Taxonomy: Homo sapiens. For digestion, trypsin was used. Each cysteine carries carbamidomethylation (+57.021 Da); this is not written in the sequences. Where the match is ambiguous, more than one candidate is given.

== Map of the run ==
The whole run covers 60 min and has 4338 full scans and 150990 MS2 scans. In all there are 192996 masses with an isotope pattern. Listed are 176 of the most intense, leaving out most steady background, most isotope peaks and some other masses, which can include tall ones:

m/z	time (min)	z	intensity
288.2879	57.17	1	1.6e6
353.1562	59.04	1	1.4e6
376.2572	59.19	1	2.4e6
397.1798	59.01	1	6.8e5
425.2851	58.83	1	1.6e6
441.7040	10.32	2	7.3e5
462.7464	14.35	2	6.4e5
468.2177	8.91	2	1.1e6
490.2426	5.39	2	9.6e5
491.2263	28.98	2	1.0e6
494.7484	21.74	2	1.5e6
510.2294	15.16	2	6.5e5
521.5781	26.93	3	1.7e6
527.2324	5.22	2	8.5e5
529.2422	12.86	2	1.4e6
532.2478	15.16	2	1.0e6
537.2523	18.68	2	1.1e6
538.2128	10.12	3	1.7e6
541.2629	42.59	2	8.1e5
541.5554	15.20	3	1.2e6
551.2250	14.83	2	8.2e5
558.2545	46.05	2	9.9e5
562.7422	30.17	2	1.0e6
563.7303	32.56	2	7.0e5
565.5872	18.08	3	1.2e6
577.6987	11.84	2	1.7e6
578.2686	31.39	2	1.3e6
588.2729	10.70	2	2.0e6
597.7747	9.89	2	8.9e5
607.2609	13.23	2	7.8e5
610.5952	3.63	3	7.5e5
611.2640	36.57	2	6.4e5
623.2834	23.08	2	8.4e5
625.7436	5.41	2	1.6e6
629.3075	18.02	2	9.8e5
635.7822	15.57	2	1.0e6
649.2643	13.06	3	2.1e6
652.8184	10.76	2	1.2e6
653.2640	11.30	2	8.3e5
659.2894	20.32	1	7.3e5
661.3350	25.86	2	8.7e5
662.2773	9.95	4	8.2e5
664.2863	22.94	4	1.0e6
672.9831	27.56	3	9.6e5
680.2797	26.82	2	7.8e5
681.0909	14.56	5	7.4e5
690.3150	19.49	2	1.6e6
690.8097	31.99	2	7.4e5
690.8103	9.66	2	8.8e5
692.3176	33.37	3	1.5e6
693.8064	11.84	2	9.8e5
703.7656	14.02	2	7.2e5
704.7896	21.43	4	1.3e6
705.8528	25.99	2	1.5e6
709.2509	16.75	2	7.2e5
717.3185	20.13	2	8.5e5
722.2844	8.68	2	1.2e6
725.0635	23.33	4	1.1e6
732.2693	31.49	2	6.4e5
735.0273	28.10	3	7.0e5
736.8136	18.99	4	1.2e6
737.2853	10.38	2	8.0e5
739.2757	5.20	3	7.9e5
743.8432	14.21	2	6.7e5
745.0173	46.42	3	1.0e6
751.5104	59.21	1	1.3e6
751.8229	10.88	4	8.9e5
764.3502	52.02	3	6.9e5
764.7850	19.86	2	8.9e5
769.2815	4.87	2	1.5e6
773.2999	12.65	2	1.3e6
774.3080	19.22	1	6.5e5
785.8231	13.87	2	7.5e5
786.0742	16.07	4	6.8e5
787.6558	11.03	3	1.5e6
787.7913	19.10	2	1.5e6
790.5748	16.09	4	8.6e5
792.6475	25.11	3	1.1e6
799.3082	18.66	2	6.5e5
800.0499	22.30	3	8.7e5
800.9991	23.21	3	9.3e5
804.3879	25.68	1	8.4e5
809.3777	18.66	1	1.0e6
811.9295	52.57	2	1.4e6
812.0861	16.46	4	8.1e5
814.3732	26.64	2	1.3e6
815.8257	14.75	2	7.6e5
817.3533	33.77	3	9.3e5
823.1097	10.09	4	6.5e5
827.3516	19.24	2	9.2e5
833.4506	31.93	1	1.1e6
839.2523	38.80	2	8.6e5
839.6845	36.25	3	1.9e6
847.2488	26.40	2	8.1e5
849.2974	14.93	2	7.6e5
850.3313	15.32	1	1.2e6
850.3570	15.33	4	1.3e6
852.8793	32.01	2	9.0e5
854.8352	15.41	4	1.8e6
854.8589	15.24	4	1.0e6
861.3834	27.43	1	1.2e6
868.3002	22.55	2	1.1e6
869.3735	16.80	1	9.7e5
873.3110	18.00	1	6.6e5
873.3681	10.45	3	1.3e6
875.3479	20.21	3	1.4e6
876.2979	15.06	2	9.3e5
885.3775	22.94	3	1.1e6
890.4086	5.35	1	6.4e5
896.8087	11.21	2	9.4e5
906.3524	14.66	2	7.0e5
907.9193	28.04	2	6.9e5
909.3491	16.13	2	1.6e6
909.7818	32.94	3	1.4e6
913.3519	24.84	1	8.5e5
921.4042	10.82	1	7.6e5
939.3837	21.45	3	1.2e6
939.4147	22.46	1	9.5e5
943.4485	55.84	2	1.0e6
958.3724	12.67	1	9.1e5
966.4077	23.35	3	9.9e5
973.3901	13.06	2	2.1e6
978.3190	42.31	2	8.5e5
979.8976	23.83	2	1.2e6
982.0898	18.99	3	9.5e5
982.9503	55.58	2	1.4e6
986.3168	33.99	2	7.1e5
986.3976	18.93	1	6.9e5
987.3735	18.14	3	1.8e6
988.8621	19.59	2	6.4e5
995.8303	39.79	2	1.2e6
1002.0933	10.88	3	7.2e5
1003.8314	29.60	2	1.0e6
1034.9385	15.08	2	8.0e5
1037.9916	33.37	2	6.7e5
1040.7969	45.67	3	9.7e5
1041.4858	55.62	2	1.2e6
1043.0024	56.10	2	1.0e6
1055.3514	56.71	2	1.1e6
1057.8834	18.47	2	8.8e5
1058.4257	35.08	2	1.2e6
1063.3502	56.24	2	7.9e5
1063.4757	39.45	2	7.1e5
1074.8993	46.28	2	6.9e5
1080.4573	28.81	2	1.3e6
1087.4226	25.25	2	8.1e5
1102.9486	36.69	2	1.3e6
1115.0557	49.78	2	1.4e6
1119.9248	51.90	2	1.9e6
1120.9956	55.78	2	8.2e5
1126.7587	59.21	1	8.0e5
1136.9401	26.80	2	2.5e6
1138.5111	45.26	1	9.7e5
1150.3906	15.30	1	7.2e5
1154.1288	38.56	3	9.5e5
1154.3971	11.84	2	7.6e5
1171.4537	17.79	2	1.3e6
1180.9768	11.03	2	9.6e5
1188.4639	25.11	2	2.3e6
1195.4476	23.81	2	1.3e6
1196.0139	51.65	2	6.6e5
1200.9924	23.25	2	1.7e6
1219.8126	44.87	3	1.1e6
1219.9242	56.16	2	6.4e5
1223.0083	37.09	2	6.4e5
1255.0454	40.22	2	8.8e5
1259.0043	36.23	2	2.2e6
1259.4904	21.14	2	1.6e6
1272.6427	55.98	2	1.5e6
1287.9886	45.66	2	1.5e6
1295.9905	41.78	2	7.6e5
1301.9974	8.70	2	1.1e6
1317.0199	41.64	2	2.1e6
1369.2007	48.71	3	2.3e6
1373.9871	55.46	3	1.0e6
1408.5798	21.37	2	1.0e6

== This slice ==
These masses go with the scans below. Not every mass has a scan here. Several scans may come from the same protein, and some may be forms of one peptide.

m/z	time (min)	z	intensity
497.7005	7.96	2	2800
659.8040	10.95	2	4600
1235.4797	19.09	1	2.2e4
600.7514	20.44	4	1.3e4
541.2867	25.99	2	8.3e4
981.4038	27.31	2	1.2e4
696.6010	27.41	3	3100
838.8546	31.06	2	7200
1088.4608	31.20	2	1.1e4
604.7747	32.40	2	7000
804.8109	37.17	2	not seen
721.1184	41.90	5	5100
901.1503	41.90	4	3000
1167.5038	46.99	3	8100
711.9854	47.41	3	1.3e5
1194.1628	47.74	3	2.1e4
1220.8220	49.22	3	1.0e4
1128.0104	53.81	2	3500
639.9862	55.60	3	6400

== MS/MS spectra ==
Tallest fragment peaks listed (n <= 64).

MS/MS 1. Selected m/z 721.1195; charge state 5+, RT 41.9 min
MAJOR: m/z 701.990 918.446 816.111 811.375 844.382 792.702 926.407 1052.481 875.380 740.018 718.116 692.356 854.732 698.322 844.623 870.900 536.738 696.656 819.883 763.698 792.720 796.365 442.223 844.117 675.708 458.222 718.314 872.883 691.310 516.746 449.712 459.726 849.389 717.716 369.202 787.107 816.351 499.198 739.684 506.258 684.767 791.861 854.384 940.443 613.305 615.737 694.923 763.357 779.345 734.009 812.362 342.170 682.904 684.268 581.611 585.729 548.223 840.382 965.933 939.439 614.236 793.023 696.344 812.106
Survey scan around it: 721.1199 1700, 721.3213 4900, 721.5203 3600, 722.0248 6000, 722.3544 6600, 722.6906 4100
Peaks accounted for: 369.202 y3, 506.258 y4, 692.356 y6, 918.446 y8, 459.726 y8++, 516.746 y9++, 870.900 y15++, 939.439 y16++, 1052.481 y18++, 701.990 y18+++, 739.684 y19+++, 763.357 y20+++, 811.375 y22+++, 854.384 y23+++, 342.170 b3, 613.305 b5, 585.729 b9++, 614.236 b10++, 796.365 b7-H3PO4, 536.738 b9-H3PO4++, 684.268 b12-H2O++, 684.767 b12-NH3++, 717.716 precursor-NH3^5, 740.018 y19+++ M+1, 763.698 y20+++ M+1
Top candidate: NNLDRNS[Phospho]FEGSAIPEHPEFSTFNPESVHGHR
Probability correct: 95%
Also possible: NNLDRNSFEGS[Phospho]AIPEHPEFSTFNPESVHGHR - 5%
The doubt is over which residue is modified.
Source protein: Protocadherin Fat 1 (FAT1, Q14517)

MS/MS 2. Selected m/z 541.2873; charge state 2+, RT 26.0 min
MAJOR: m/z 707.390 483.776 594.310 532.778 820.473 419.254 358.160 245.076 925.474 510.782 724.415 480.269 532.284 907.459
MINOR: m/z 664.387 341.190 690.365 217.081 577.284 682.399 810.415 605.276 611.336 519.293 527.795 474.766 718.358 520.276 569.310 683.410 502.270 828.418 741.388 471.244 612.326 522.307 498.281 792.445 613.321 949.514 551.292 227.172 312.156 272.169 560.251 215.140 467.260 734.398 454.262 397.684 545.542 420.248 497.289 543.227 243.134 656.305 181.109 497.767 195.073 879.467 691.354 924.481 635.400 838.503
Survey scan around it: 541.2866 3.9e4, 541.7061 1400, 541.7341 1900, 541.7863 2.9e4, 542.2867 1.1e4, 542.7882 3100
Peaks accounted for: none made
Top candidate: unknown

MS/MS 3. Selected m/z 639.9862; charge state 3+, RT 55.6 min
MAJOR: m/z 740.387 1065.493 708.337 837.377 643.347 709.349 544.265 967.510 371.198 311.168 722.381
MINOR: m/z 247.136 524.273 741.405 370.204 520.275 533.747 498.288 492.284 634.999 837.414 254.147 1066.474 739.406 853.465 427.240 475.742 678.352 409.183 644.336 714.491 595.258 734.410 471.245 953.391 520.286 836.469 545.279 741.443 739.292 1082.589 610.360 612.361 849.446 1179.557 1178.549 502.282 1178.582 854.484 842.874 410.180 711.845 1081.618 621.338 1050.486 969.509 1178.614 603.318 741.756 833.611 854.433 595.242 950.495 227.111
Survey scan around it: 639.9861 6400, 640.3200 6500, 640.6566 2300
Peaks accounted for: 544.265 y5, 643.347 y6, 740.387 y7, 853.465 y8, 427.240 y8++, 595.258 b5, 708.337 b6, 837.377 b7, 475.742 b8++, 1065.493 b9, 1178.582 b10, 849.446 b15++, 722.381 y7-H2O, 950.495 y9-H2O, 227.111 b2-NH3, 610.360 b6-H3PO4, 739.406 b7-H3PO4, 370.204 b7-H3PO4++, 967.510 b9-H3PO4, 471.245 int(IEID), 520.286 int(PVVSH)
Top candidate: SRLS[Phospho]AIEIDIPVVSHTT
Probability correct: 75%
Also possible: S[Phospho]RLSAIEIDIPVVSHTT - 25%
The doubt is over which residue is modified.
Source protein: Claudin-12 (CLDN12, P56749)

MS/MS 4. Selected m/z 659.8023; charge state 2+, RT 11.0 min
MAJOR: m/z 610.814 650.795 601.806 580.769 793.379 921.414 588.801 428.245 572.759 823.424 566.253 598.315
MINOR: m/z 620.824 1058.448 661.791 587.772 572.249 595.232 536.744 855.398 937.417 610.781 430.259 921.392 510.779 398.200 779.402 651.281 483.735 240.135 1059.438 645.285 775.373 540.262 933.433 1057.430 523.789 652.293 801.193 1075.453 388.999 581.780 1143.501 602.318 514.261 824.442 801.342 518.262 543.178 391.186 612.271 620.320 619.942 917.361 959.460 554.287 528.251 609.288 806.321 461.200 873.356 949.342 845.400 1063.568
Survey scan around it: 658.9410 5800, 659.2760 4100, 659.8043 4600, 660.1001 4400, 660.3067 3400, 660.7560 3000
Peaks accounted for: 921.414 y7, 461.200 y7++, 398.200 b4, 598.315 b6, 823.424 y7-H3PO4, 1075.453 y9-H2O, 610.814 precursor-H3PO4++, 650.795 precursor-H2O++, 651.281 precursor-NH3++
Top candidate: KPDGTVLLS[Phospho]T[Phospho]K
Probability correct: 35%
Also possible: KPDGT[Phospho]VLLST[Phospho]K - 15%; KPDGT[Phospho]VLLS[Phospho]TK - 10%
The doubt is over which residue is modified.
Source protein: Tyrosine-protein kinase receptor Tie-1 (TIE1, P35590), if the peptide is right

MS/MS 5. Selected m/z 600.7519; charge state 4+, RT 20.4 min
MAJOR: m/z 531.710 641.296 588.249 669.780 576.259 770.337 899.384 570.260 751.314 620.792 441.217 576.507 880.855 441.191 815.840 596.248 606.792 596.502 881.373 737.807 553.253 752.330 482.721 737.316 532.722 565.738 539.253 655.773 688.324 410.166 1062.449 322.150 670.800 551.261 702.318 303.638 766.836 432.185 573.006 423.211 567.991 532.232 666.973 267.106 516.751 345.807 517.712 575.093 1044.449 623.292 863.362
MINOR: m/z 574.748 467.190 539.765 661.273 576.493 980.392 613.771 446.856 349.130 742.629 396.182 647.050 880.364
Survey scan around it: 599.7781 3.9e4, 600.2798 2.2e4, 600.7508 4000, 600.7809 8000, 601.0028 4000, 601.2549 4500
Peaks accounted for: 441.217 y3, 570.260 y4, 641.296 y5, 770.337 y6, 899.384 y7, 1062.449 y8, 410.166 b6++, 467.190 b7++, 531.710 b8++, 588.249 b9++, 669.780 b10++, 446.856 b10+++, 751.314 b11++, 815.840 b12++, 880.364 b13++, 980.392 b15++, 742.629 b17+++, 423.211 y3-H2O, 623.292 y5-H2O, 752.330 y6-H2O, 881.373 y7-H2O, 441.191 y7-H2O++, 1044.449 y8-H2O, 482.721 b8-H3PO4++, 539.253 b9-H3PO4++, 620.792 b10-H3PO4++, 661.273 b10-NH3++, 702.318 b11-H3PO4++, 766.836 b12-H3PO4++, 576.259 precursor-H3PO4++++, 596.248 precursor-H2O++++, 596.502 precursor-NH3++++, 267.106 int(EH), 576.507 precursor-H3PO4++++ M+1
Top candidate: RRDS[Phospho]SHNELYYEEAEHER
Probability correct: 50%
Also possible: RRDSS[Phospho]HNELYYEEAEHER - 45%
The doubt is over which residue is modified.
Source protein: Vang-like protein 1 (VANGL1, Q8TAA9)

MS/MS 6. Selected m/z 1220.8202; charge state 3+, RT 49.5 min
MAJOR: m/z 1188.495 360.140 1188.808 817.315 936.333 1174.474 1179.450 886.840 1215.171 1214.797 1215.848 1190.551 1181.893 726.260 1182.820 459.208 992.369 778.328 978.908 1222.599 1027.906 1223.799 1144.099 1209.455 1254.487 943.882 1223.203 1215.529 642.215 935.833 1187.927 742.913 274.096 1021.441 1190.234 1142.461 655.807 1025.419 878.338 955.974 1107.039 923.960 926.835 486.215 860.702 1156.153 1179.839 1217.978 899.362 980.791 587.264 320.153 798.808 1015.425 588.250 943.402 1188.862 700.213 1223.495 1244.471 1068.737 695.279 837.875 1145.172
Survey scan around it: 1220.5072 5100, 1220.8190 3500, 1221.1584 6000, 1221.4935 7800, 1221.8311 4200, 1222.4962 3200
Peaks accounted for: 935.833 y15++, 992.369 y16++, 1027.906 y17++, 1179.450 y20++, 360.140 b3, 459.208 b4, 587.264 b5, 817.315 b7, 1174.474 b10, 886.840 y15-H3PO4++, 926.835 y15-H2O++, 943.402 y16-H3PO4++, 978.908 y17-H3PO4++, 1223.495 y22-H3PO4++, 1214.797 precursor-H2O+++, 486.215 int(EEVQ), 936.333 y15++ M+1
Top candidate: TEEVQDDNWGETTTAITGTS[Phospho]EHS[Phospho]IS[Phospho]QEDIAR
Probability correct: 25%
Also possible: TEEVQDDNWGETTTAIT[Phospho]GTSEHS[Phospho]IS[Phospho]QEDIAR - 15%; TEEVQDDNWGETTTAITGT[Phospho]SEHS[Phospho]IS[Phospho]QEDIAR - 5%; TEEVQDDNWGETTTAIT[Phospho]GTS[Phospho]EHSIS[Phospho]QEDIAR - 5%
The doubt is over which residue is modified.
Source protein: Vang-like protein 1 (VANGL1, Q8TAA9), if the peptide is right

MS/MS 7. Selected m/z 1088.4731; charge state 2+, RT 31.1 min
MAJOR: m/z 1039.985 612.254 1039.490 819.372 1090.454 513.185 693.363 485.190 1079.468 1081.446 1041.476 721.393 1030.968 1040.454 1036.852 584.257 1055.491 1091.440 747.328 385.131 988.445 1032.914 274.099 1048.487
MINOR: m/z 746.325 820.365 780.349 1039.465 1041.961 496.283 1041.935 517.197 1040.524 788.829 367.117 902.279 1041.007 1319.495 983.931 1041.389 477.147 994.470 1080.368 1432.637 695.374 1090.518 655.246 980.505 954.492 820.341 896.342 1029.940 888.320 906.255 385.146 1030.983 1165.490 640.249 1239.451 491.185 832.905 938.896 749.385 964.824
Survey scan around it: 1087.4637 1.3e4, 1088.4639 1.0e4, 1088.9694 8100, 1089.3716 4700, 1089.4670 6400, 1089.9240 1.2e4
Peaks accounted for: 746.325 y7, 988.445 y9, 496.283 b4, 896.342 y17-H2O++, 693.363 b7-H3PO4, 1090.518 b11-H3PO4, 1039.490 precursor-H3PO4++, 1079.468 precursor-H2O++, 1039.985 precursor-H3PO4++ M+1
Top candidate: RPLEAGS[Phospho]PGQDLEPACDGAR
Probability correct: 60%
Also possible: none in contention
Source protein: Fibrosin-1-like protein (FBRSL1, Q9HCM7), if the peptide is right

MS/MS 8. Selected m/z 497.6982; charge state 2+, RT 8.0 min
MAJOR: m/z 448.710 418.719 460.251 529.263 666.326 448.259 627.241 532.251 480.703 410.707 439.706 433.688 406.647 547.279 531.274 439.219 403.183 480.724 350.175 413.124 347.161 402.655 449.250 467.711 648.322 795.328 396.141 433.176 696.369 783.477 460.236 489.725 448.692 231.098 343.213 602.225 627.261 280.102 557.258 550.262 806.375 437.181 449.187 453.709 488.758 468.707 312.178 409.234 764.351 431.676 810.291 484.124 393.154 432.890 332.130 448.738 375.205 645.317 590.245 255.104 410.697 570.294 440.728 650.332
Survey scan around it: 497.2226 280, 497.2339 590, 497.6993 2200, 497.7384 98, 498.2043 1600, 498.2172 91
Peaks accounted for: 347.161 y3, 460.251 y4, 627.241 y5, 433.176 y7++, 231.098 b2, 529.263 y5-H3PO4, 666.326 y6-H3PO4, 437.181 b4-H3PO4, 550.262 b5-H3PO4, 448.710 precursor-H3PO4++
Top candidate: ETHS[Phospho]IGRD
Probability correct: 80%
Also possible: ET[Phospho]HSIGRD - 15%
The doubt is over which residue is modified.
Source protein: Ester hydrolase C11orf54 (C11orf54, Q9H0W9)

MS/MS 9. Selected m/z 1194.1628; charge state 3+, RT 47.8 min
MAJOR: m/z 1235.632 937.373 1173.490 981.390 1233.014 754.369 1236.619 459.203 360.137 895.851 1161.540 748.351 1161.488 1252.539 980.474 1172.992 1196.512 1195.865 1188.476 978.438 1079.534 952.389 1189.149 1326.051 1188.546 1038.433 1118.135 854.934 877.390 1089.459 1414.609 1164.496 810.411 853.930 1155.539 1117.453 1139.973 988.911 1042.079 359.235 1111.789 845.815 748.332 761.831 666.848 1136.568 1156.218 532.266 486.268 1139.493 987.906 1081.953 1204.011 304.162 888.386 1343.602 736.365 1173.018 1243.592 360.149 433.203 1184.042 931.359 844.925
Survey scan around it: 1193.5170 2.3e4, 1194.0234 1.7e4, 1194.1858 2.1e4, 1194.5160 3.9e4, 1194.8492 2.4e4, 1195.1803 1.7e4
Peaks accounted for: 359.235 y3, 895.851 y15++, 952.389 y16++, 987.906 y17++, 1038.433 y18++, 1139.493 y20++, 1204.011 y21++, 360.137 b3, 459.203 b4, 931.359 b8, 1117.453 b9, 1161.488 precursor-H3PO4+++, 1188.476 precursor-NH3+++
Top candidate: TEEVQDDNWGETTTAITGTSEHS[Phospho]IS[Phospho]QEDIAR
Probability correct: 40%
Also possible: TEEVQDDNWGETTTAITGTS[Phospho]EHS[Phospho]ISQEDIAR - 10%; TEEVQDDNWGETTTAITGTS[Phospho]EHSIS[Phospho]QEDIAR - 10%; TEEVQDDNWGETTTAIT[Phospho]GTSEHS[Phospho]ISQEDIAR - 5%
The doubt is over which residue is modified.
Source protein: Vang-like protein 1 (VANGL1, Q8TAA9), if the peptide is right

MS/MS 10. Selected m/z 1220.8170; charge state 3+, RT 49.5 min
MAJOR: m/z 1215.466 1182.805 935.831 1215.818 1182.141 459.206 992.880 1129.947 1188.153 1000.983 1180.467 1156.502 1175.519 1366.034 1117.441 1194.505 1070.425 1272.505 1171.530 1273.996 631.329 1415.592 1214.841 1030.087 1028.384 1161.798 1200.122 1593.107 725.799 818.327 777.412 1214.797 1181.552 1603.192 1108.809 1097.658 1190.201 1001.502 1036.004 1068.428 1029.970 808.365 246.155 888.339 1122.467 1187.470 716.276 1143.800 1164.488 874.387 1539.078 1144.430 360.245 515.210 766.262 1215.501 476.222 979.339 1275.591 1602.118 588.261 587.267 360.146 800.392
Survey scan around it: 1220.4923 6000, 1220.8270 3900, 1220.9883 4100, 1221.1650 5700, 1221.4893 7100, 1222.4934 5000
Peaks accounted for: none made
Top candidate: not identified

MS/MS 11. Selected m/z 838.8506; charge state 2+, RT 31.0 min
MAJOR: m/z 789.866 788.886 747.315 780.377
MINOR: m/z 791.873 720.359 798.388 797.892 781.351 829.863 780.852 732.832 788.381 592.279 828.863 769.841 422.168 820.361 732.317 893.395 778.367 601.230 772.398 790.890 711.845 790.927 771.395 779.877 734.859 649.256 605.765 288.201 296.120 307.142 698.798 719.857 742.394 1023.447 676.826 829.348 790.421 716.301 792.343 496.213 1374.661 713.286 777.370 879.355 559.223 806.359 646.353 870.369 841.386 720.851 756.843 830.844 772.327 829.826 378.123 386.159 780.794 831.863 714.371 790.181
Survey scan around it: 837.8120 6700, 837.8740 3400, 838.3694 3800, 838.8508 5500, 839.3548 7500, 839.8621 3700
Peaks accounted for: 307.142 y2, 422.168 y3, 592.279 y5, 778.367 y7, 893.395 y8, 698.798 y12++, 789.866 precursor-H3PO4++, 829.826 precursor-H2O++
Top candidate: IS[Phospho]KDMEDSVGLDCK
Probability correct: 90%
Also possible: none in contention
Source protein: Vang-like protein 1 (VANGL1, Q8TAA9)

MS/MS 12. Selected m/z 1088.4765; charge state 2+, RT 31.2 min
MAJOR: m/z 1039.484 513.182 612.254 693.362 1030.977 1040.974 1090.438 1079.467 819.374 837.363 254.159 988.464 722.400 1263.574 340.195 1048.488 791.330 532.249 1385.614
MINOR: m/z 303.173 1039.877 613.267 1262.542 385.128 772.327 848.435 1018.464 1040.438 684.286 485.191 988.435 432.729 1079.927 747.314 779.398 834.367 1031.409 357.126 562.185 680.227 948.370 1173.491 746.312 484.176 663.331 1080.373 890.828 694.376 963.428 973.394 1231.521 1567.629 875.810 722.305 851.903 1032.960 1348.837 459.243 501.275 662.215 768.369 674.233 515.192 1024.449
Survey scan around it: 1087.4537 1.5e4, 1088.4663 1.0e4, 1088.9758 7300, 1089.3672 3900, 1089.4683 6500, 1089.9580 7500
Peaks accounted for: 303.173 y3, 746.312 y7, 988.464 y9, 1231.521 y11, 1385.614 y13, 254.159 b2, 791.330 b7, 684.286 y13-H2O++, 693.362 b7-H3PO4, 1039.484 precursor-H3PO4++, 1079.467 precursor-H2O++
Top candidate: RPLEAGS[Phospho]PGQDLEPACDGAR
Probability correct: 90%
Also possible: none in contention
Source protein: Fibrosin-1-like protein (FBRSL1, Q9HCM7)

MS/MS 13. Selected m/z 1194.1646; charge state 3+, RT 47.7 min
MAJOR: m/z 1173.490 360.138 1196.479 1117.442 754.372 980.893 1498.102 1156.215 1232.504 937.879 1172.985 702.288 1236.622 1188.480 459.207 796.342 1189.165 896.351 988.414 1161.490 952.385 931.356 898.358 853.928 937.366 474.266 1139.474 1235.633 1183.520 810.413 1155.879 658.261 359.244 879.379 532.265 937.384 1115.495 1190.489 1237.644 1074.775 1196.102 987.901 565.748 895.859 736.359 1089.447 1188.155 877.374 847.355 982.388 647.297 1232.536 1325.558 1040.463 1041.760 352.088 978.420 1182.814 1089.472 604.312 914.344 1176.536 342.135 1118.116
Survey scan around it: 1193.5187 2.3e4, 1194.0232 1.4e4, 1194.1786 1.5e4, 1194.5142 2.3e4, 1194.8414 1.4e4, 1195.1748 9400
Peaks accounted for: 359.244 y3, 474.266 y4, 898.358 y7, 658.261 y10++, 895.859 y15++, 952.385 y16++, 987.901 y17++, 1139.474 y20++, 1232.504 y22++, 1325.558 y23++, 360.138 b3, 459.207 b4, 702.288 b6, 931.356 b8, 1117.442 b9, 796.342 y14-H3PO4++, 1183.520 y22-H3PO4++, 342.135 b3-H2O, 914.344 b8-NH3, 1089.447 a9, 1161.490 precursor-H3PO4+++, 1188.155 precursor-H2O+++, 1188.480 precursor-NH3+++
Top candidate: TEEVQDDNWGETTTAITGTSEHS[Phospho]IS[Phospho]QEDIAR
Probability correct: 65%
Also possible: TEEVQDDNWGETTTAITGTS[Phospho]EHSIS[Phospho]QEDIAR - 15%; TEEVQDDNWGETTTAITGT[Phospho]SEHSIS[Phospho]QEDIAR - 5%
The doubt is over which residue is modified.
Source protein: Vang-like protein 1 (VANGL1, Q8TAA9)

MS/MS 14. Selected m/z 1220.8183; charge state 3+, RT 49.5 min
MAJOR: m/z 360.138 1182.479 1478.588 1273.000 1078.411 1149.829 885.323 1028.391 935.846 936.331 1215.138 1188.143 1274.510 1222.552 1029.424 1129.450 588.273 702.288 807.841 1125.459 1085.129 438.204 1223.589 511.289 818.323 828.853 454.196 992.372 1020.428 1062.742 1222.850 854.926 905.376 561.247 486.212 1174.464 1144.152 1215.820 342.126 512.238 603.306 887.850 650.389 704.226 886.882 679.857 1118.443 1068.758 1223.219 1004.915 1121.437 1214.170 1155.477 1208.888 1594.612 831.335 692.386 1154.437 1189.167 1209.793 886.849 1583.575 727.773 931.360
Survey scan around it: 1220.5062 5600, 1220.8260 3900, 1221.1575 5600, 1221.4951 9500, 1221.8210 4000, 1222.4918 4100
Peaks accounted for: 603.306 y5, 885.323 y14++, 935.846 y15++, 992.372 y16++, 1078.411 y18++, 360.138 b3, 702.288 b6, 931.360 b8, 1174.464 b10, 886.849 y15-H3PO4++, 1029.424 y18-H3PO4++, 342.126 b3-H2O, 1188.143 precursor-H3PO4+++, 1215.138 precursor-NH3+++
Top candidate: TEEVQDDNWGETTTAITGTS[Phospho]EHS[Phospho]IS[Phospho]QEDIAR
Probability correct: 40%
Also possible: TEEVQDDNWGETTTAITGT[Phospho]SEHS[Phospho]IS[Phospho]QEDIAR - 10%; TEEVQDDNWGETTTAIT[Phospho]GTSEHS[Phospho]IS[Phospho]QEDIAR - 10%; TEEVQDDNWGETTTAIT[Phospho]GTS[Phospho]EHS[Phospho]ISQEDIAR - 5%
The doubt is over which residue is modified.
Source protein: Vang-like protein 1 (VANGL1, Q8TAA9), if the peptide is right

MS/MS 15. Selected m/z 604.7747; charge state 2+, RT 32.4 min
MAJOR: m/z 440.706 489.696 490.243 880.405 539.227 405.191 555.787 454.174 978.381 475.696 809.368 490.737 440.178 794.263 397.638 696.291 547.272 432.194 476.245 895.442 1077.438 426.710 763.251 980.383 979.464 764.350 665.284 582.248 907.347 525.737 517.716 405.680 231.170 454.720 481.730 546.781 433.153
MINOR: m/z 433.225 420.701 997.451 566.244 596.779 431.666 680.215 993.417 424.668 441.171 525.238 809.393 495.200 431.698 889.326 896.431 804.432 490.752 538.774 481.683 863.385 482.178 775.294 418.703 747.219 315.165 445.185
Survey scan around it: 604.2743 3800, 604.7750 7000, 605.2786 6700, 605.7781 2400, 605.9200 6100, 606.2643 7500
Peaks accounted for: 231.170 y2, 993.417 y8, 680.215 b5, 794.263 b6, 397.638 b6++, 907.347 b7, 454.174 b7++, 978.381 b8, 489.696 b8++, 1077.438 b9, 539.227 b9++, 809.393 y7-NH3, 895.442 y8-H3PO4, 445.185 b4-H3PO4, 582.248 b5-H3PO4, 696.291 b6-H3PO4, 809.368 b7-H3PO4, 889.326 b7-H2O, 405.191 b7-H3PO4++, 880.405 b8-H3PO4, 440.706 b8-H3PO4++, 979.464 b9-H3PO4, 490.243 b9-H3PO4++, 555.787 precursor-H3PO4++
Top candidate: SKS[Phospho]CHNLAVL
Probability correct: 95%
Also possible: S[Phospho]KSCHNLAVL - 5%
The doubt is over which residue is modified.
Source protein: GTP-binding protein REM 1 (REM1, O75628)

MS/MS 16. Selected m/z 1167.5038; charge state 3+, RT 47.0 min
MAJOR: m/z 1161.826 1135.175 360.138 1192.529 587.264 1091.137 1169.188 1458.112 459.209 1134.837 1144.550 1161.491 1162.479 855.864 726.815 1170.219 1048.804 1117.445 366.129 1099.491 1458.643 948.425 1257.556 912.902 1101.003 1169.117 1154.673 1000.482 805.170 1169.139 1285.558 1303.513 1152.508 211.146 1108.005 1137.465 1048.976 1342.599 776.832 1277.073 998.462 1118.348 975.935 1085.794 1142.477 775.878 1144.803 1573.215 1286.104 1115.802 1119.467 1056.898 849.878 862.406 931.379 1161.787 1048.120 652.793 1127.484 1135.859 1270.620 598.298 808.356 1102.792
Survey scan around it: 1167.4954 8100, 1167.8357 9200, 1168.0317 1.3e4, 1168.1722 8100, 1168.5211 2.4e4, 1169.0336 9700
Peaks accounted for: 776.832 y13++, 855.864 y15++, 998.462 y18++, 1048.976 y19++, 1099.491 y20++, 1192.529 y22++, 1285.558 y23++, 1342.599 y24++, 360.138 b3, 459.209 b4, 587.264 b5, 931.379 b8, 1117.445 b9, 1303.513 b11, 1277.073 y23-NH3++, 1134.837 precursor-H3PO4+++, 1161.491 precursor-H2O+++, 1161.826 precursor-NH3+++, 1135.175 precursor-H3PO4+++ M+1
Top candidate: TEEVQDDNWGETTTAITGTSEHSIS[Phospho]QEDIAR
Probability correct: 35%
Also possible: TEEVQDDNWGETTTAITGTSEHS[Phospho]ISQEDIAR - 35%; TEEVQDDNWGETTTAITGTS[Phospho]EHSISQEDIAR - 15%
The doubt is over which residue is modified.
Source protein: Vang-like protein 1 (VANGL1, Q8TAA9)

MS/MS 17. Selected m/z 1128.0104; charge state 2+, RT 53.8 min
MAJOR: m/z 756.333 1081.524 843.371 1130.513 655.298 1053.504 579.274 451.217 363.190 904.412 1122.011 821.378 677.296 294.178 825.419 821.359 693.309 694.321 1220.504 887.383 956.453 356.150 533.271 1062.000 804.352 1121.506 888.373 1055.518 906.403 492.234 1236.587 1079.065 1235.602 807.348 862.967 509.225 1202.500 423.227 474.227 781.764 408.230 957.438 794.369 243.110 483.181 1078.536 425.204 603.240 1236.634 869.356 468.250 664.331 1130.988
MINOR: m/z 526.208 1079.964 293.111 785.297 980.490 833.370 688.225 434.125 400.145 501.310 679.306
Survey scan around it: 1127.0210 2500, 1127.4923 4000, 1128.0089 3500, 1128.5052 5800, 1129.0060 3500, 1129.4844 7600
Peaks accounted for: 363.190 y3, 492.234 y4, 655.298 y5, 756.333 y6, 843.371 y7, 956.453 y8, 1053.504 y9, 1220.504 y10, 451.217 b4, 579.274 b5, 693.309 b6, 821.378 b7, 1202.500 b10, 474.227 y4-H2O, 1235.602 y11-H3PO4, 804.352 b7-NH3, 904.412 b8-H2O, 294.178 a3, 243.110 int(QN), 293.111 int(YE)
Top candidate: [Gln->pyro-Glu]-QPLEQNQTIS[Phospho]PLSTYEESK
Probability correct: 99%
Also possible: none in contention
Source protein: Zinc finger protein 148 (ZNF148, Q9UQR1)

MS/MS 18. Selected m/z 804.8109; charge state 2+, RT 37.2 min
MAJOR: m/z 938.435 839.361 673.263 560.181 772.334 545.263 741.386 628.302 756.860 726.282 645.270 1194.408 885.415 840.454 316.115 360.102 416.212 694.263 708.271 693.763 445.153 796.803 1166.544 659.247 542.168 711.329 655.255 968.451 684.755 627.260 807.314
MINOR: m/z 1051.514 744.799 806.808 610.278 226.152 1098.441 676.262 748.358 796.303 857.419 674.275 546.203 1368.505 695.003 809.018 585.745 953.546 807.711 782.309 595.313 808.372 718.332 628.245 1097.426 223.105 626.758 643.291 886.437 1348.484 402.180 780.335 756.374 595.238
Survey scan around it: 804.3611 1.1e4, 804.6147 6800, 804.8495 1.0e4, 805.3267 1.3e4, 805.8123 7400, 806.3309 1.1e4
Peaks accounted for: 223.105 y2, 610.278 y6, 711.329 y7, 1368.505 b14-H2O, 796.303 precursor-NH3++, 796.803 precursor-NH3++ M+1
Top candidate: AGMTSS[Phospho]PDATTGQTFG
Probability correct: 40%
Also possible: AGMTS[Phospho]SPDATTGQTFG - 15%
The doubt is over which residue is modified.
Source protein: Zinc finger protein 148 (ZNF148, Q9UQR1), if the peptide is right

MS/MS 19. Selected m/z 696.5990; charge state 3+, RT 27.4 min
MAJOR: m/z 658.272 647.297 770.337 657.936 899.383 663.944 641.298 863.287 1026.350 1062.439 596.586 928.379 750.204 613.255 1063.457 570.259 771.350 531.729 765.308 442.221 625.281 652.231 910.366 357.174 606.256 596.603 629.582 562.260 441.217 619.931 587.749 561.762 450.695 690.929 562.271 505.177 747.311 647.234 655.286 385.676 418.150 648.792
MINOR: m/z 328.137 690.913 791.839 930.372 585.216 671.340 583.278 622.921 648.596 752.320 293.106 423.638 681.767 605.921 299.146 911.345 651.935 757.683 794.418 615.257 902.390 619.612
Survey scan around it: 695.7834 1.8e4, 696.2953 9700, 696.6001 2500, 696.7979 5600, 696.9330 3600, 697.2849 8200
Peaks accounted for: 441.217 y3, 570.259 y4, 641.298 y5, 770.337 y6, 385.676 y6++, 899.383 y7, 1062.439 y8, 531.729 y8++, 613.255 y9++, 750.204 b6, 863.287 b7, 1026.350 b8, 752.320 y6-H2O, 652.231 b6-H3PO4, 765.308 b7-H3PO4, 423.638 b7-NH3++, 928.379 b8-H3PO4, 663.944 precursor-H3PO4+++, 690.929 precursor-NH3+++, 357.174 int(NEL), 585.216 int(YYEE)
Top candidate: DSS[Phospho]HNELYYEEAEHER
Probability correct: 55%
Also possible: DS[Phospho]SHNELYYEEAEHER - 45%
The doubt is over which residue is modified.
Source protein: Vang-like protein 1 (VANGL1, Q8TAA9)

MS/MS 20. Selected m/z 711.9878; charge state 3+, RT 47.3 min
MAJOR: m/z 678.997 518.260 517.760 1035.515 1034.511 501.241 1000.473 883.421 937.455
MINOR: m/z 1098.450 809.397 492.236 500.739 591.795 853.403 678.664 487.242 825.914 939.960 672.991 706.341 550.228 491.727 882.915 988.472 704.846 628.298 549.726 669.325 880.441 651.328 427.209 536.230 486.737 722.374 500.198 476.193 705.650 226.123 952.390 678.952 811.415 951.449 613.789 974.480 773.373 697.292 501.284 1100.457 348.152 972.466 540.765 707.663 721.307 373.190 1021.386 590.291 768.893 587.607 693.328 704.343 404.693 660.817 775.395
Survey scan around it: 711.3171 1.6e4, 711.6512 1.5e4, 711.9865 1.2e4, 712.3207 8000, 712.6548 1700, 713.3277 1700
Peaks accounted for: 937.455 y8, 487.242 b9++, 590.291 y5-NH3, 693.328 y14-H3PO4++, 883.421 y17-H3PO4++
Top candidate: NRSHRHGAGS[Phospho]GCLGTMEVK
Probability correct: 40%
Also possible: NRSHRHGAGSGCLGT[Phospho]MEVK - 20%
The doubt is over which residue is modified.
Source protein: Partitioning defective 6 homolog beta (PARD6B, Q9BYG5), if the peptide is right

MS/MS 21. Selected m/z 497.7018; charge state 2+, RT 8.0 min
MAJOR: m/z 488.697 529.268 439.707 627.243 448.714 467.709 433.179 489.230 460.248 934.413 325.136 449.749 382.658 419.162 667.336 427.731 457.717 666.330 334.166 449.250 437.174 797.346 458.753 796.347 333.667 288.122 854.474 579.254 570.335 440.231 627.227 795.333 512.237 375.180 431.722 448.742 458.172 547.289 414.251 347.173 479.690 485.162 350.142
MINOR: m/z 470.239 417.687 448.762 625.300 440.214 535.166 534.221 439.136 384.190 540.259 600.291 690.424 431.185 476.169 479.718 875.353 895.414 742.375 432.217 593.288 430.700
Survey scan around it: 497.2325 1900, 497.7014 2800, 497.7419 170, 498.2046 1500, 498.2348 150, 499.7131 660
Peaks accounted for: 347.173 y3, 460.248 y4, 627.243 y5, 382.658 y6++, 433.179 y7++, 431.185 b7++, 529.268 y5-H3PO4, 666.330 y6-H3PO4, 333.667 y6-H3PO4++, 384.190 y7-H3PO4++, 350.142 b3-H2O, 437.174 b4-H3PO4, 448.714 precursor-H3PO4++, 488.697 precursor-H2O++
Top candidate: ETHS[Phospho]IGRD
Probability correct: 99%
Also possible: none in contention
Source protein: Ester hydrolase C11orf54 (C11orf54, Q9H0W9)

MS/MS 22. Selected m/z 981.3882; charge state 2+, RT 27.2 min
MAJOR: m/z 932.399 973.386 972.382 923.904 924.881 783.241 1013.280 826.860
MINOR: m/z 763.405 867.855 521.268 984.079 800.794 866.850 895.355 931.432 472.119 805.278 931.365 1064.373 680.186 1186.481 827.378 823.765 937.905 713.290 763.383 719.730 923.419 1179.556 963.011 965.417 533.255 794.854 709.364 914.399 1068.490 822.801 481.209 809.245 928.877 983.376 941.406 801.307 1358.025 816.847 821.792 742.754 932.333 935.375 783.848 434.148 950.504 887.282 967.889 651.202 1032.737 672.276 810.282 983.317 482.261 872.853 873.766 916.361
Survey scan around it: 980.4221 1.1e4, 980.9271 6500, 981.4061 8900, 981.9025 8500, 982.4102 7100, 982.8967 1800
Peaks accounted for: 521.268 y5, 763.405 y7, 1179.556 y11, 866.850 y15++, 783.241 b7, 1013.280 b9, 672.276 b13-H3PO4++, 932.399 precursor-H3PO4++, 972.382 precursor-H2O++
Top candidate: GGDRDS[Phospho]DDDSVLEATSSR
Probability correct: 90%
Also possible: none in contention
Source protein: Fibrosin-1-like protein (FBRSL1, Q9HCM7)

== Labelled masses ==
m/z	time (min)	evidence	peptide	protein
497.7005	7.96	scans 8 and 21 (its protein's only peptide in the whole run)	ETHS[Phospho]IGRD	C11orf54 (rests on one peptide)
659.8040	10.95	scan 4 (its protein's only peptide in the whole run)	KPDGTVLLS[Phospho]T[Phospho]K (only a guess)	TIE1, if the peptide is right (rests on one peptide)
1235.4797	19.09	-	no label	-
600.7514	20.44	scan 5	RRDS[Phospho]SHNELYYEEAEHER (site uncertain)	VANGL1
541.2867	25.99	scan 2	no label	-
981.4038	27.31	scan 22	GGDRDS[Phospho]DDDSVLEATSSR	FBRSL1
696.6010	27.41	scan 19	DSS[Phospho]HNELYYEEAEHER (site uncertain)	VANGL1
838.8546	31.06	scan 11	IS[Phospho]KDMEDSVGLDCK	VANGL1
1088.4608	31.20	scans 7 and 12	RPLEAGS[Phospho]PGQDLEPACDGAR	FBRSL1
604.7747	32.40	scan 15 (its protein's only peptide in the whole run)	SKS[Phospho]CHNLAVL (site uncertain)	REM1 (rests on one peptide)
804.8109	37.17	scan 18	AGMTSS[Phospho]PDATTGQTFG (only a guess)	ZNF148, if the peptide is right
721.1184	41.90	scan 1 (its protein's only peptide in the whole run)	NNLDRNS[Phospho]FEGSAIPEHPEFSTFNPESVHGHR (site uncertain)	FAT1 (rests on one peptide)
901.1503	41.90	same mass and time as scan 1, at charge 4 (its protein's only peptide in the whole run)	NNLDRNS[Phospho]FEGSAIPEHPEFSTFNPESVHGHR (site uncertain)	FAT1 (rests on one peptide)
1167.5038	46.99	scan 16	TEEVQDDNWGETTTAITGTSEHSIS[Phospho]QEDIAR (site uncertain)	VANGL1
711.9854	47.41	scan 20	NRSHRHGAGS[Phospho]GCLGTMEVK (only a guess)	PARD6B, if the peptide is right
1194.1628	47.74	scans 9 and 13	TEEVQDDNWGETTTAITGTSEHS[Phospho]IS[Phospho]QEDIAR (site uncertain)	VANGL1
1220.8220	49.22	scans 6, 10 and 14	TEEVQDDNWGETTTAITGTS[Phospho]EHS[Phospho]IS[Phospho]QEDIAR (only a guess)	VANGL1, if the peptide is right
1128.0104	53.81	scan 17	[Gln->pyro-Glu]-QPLEQNQTIS[Phospho]PLSTYEESK	ZNF148
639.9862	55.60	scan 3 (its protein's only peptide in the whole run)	SRLS[Phospho]AIEIDIPVVSHTT (site uncertain)	CLDN12 (rests on one peptide)

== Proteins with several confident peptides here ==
- Scans 5, 11, 13, 16 and 19: 4 peptides of Vang-like protein 1 (VANGL1, Q8TAA9). These scans cover residues 64-108 and 335-352 of its 524 residues. Scans 6, 9 and 14 may belong here too.
- Scans 12 and 22: 2 peptides of Fibrosin-1-like protein (FBRSL1, Q9HCM7). These scans cover residues 135-154 and 171-188 of its 1045 residues. Scan 7 may belong here too.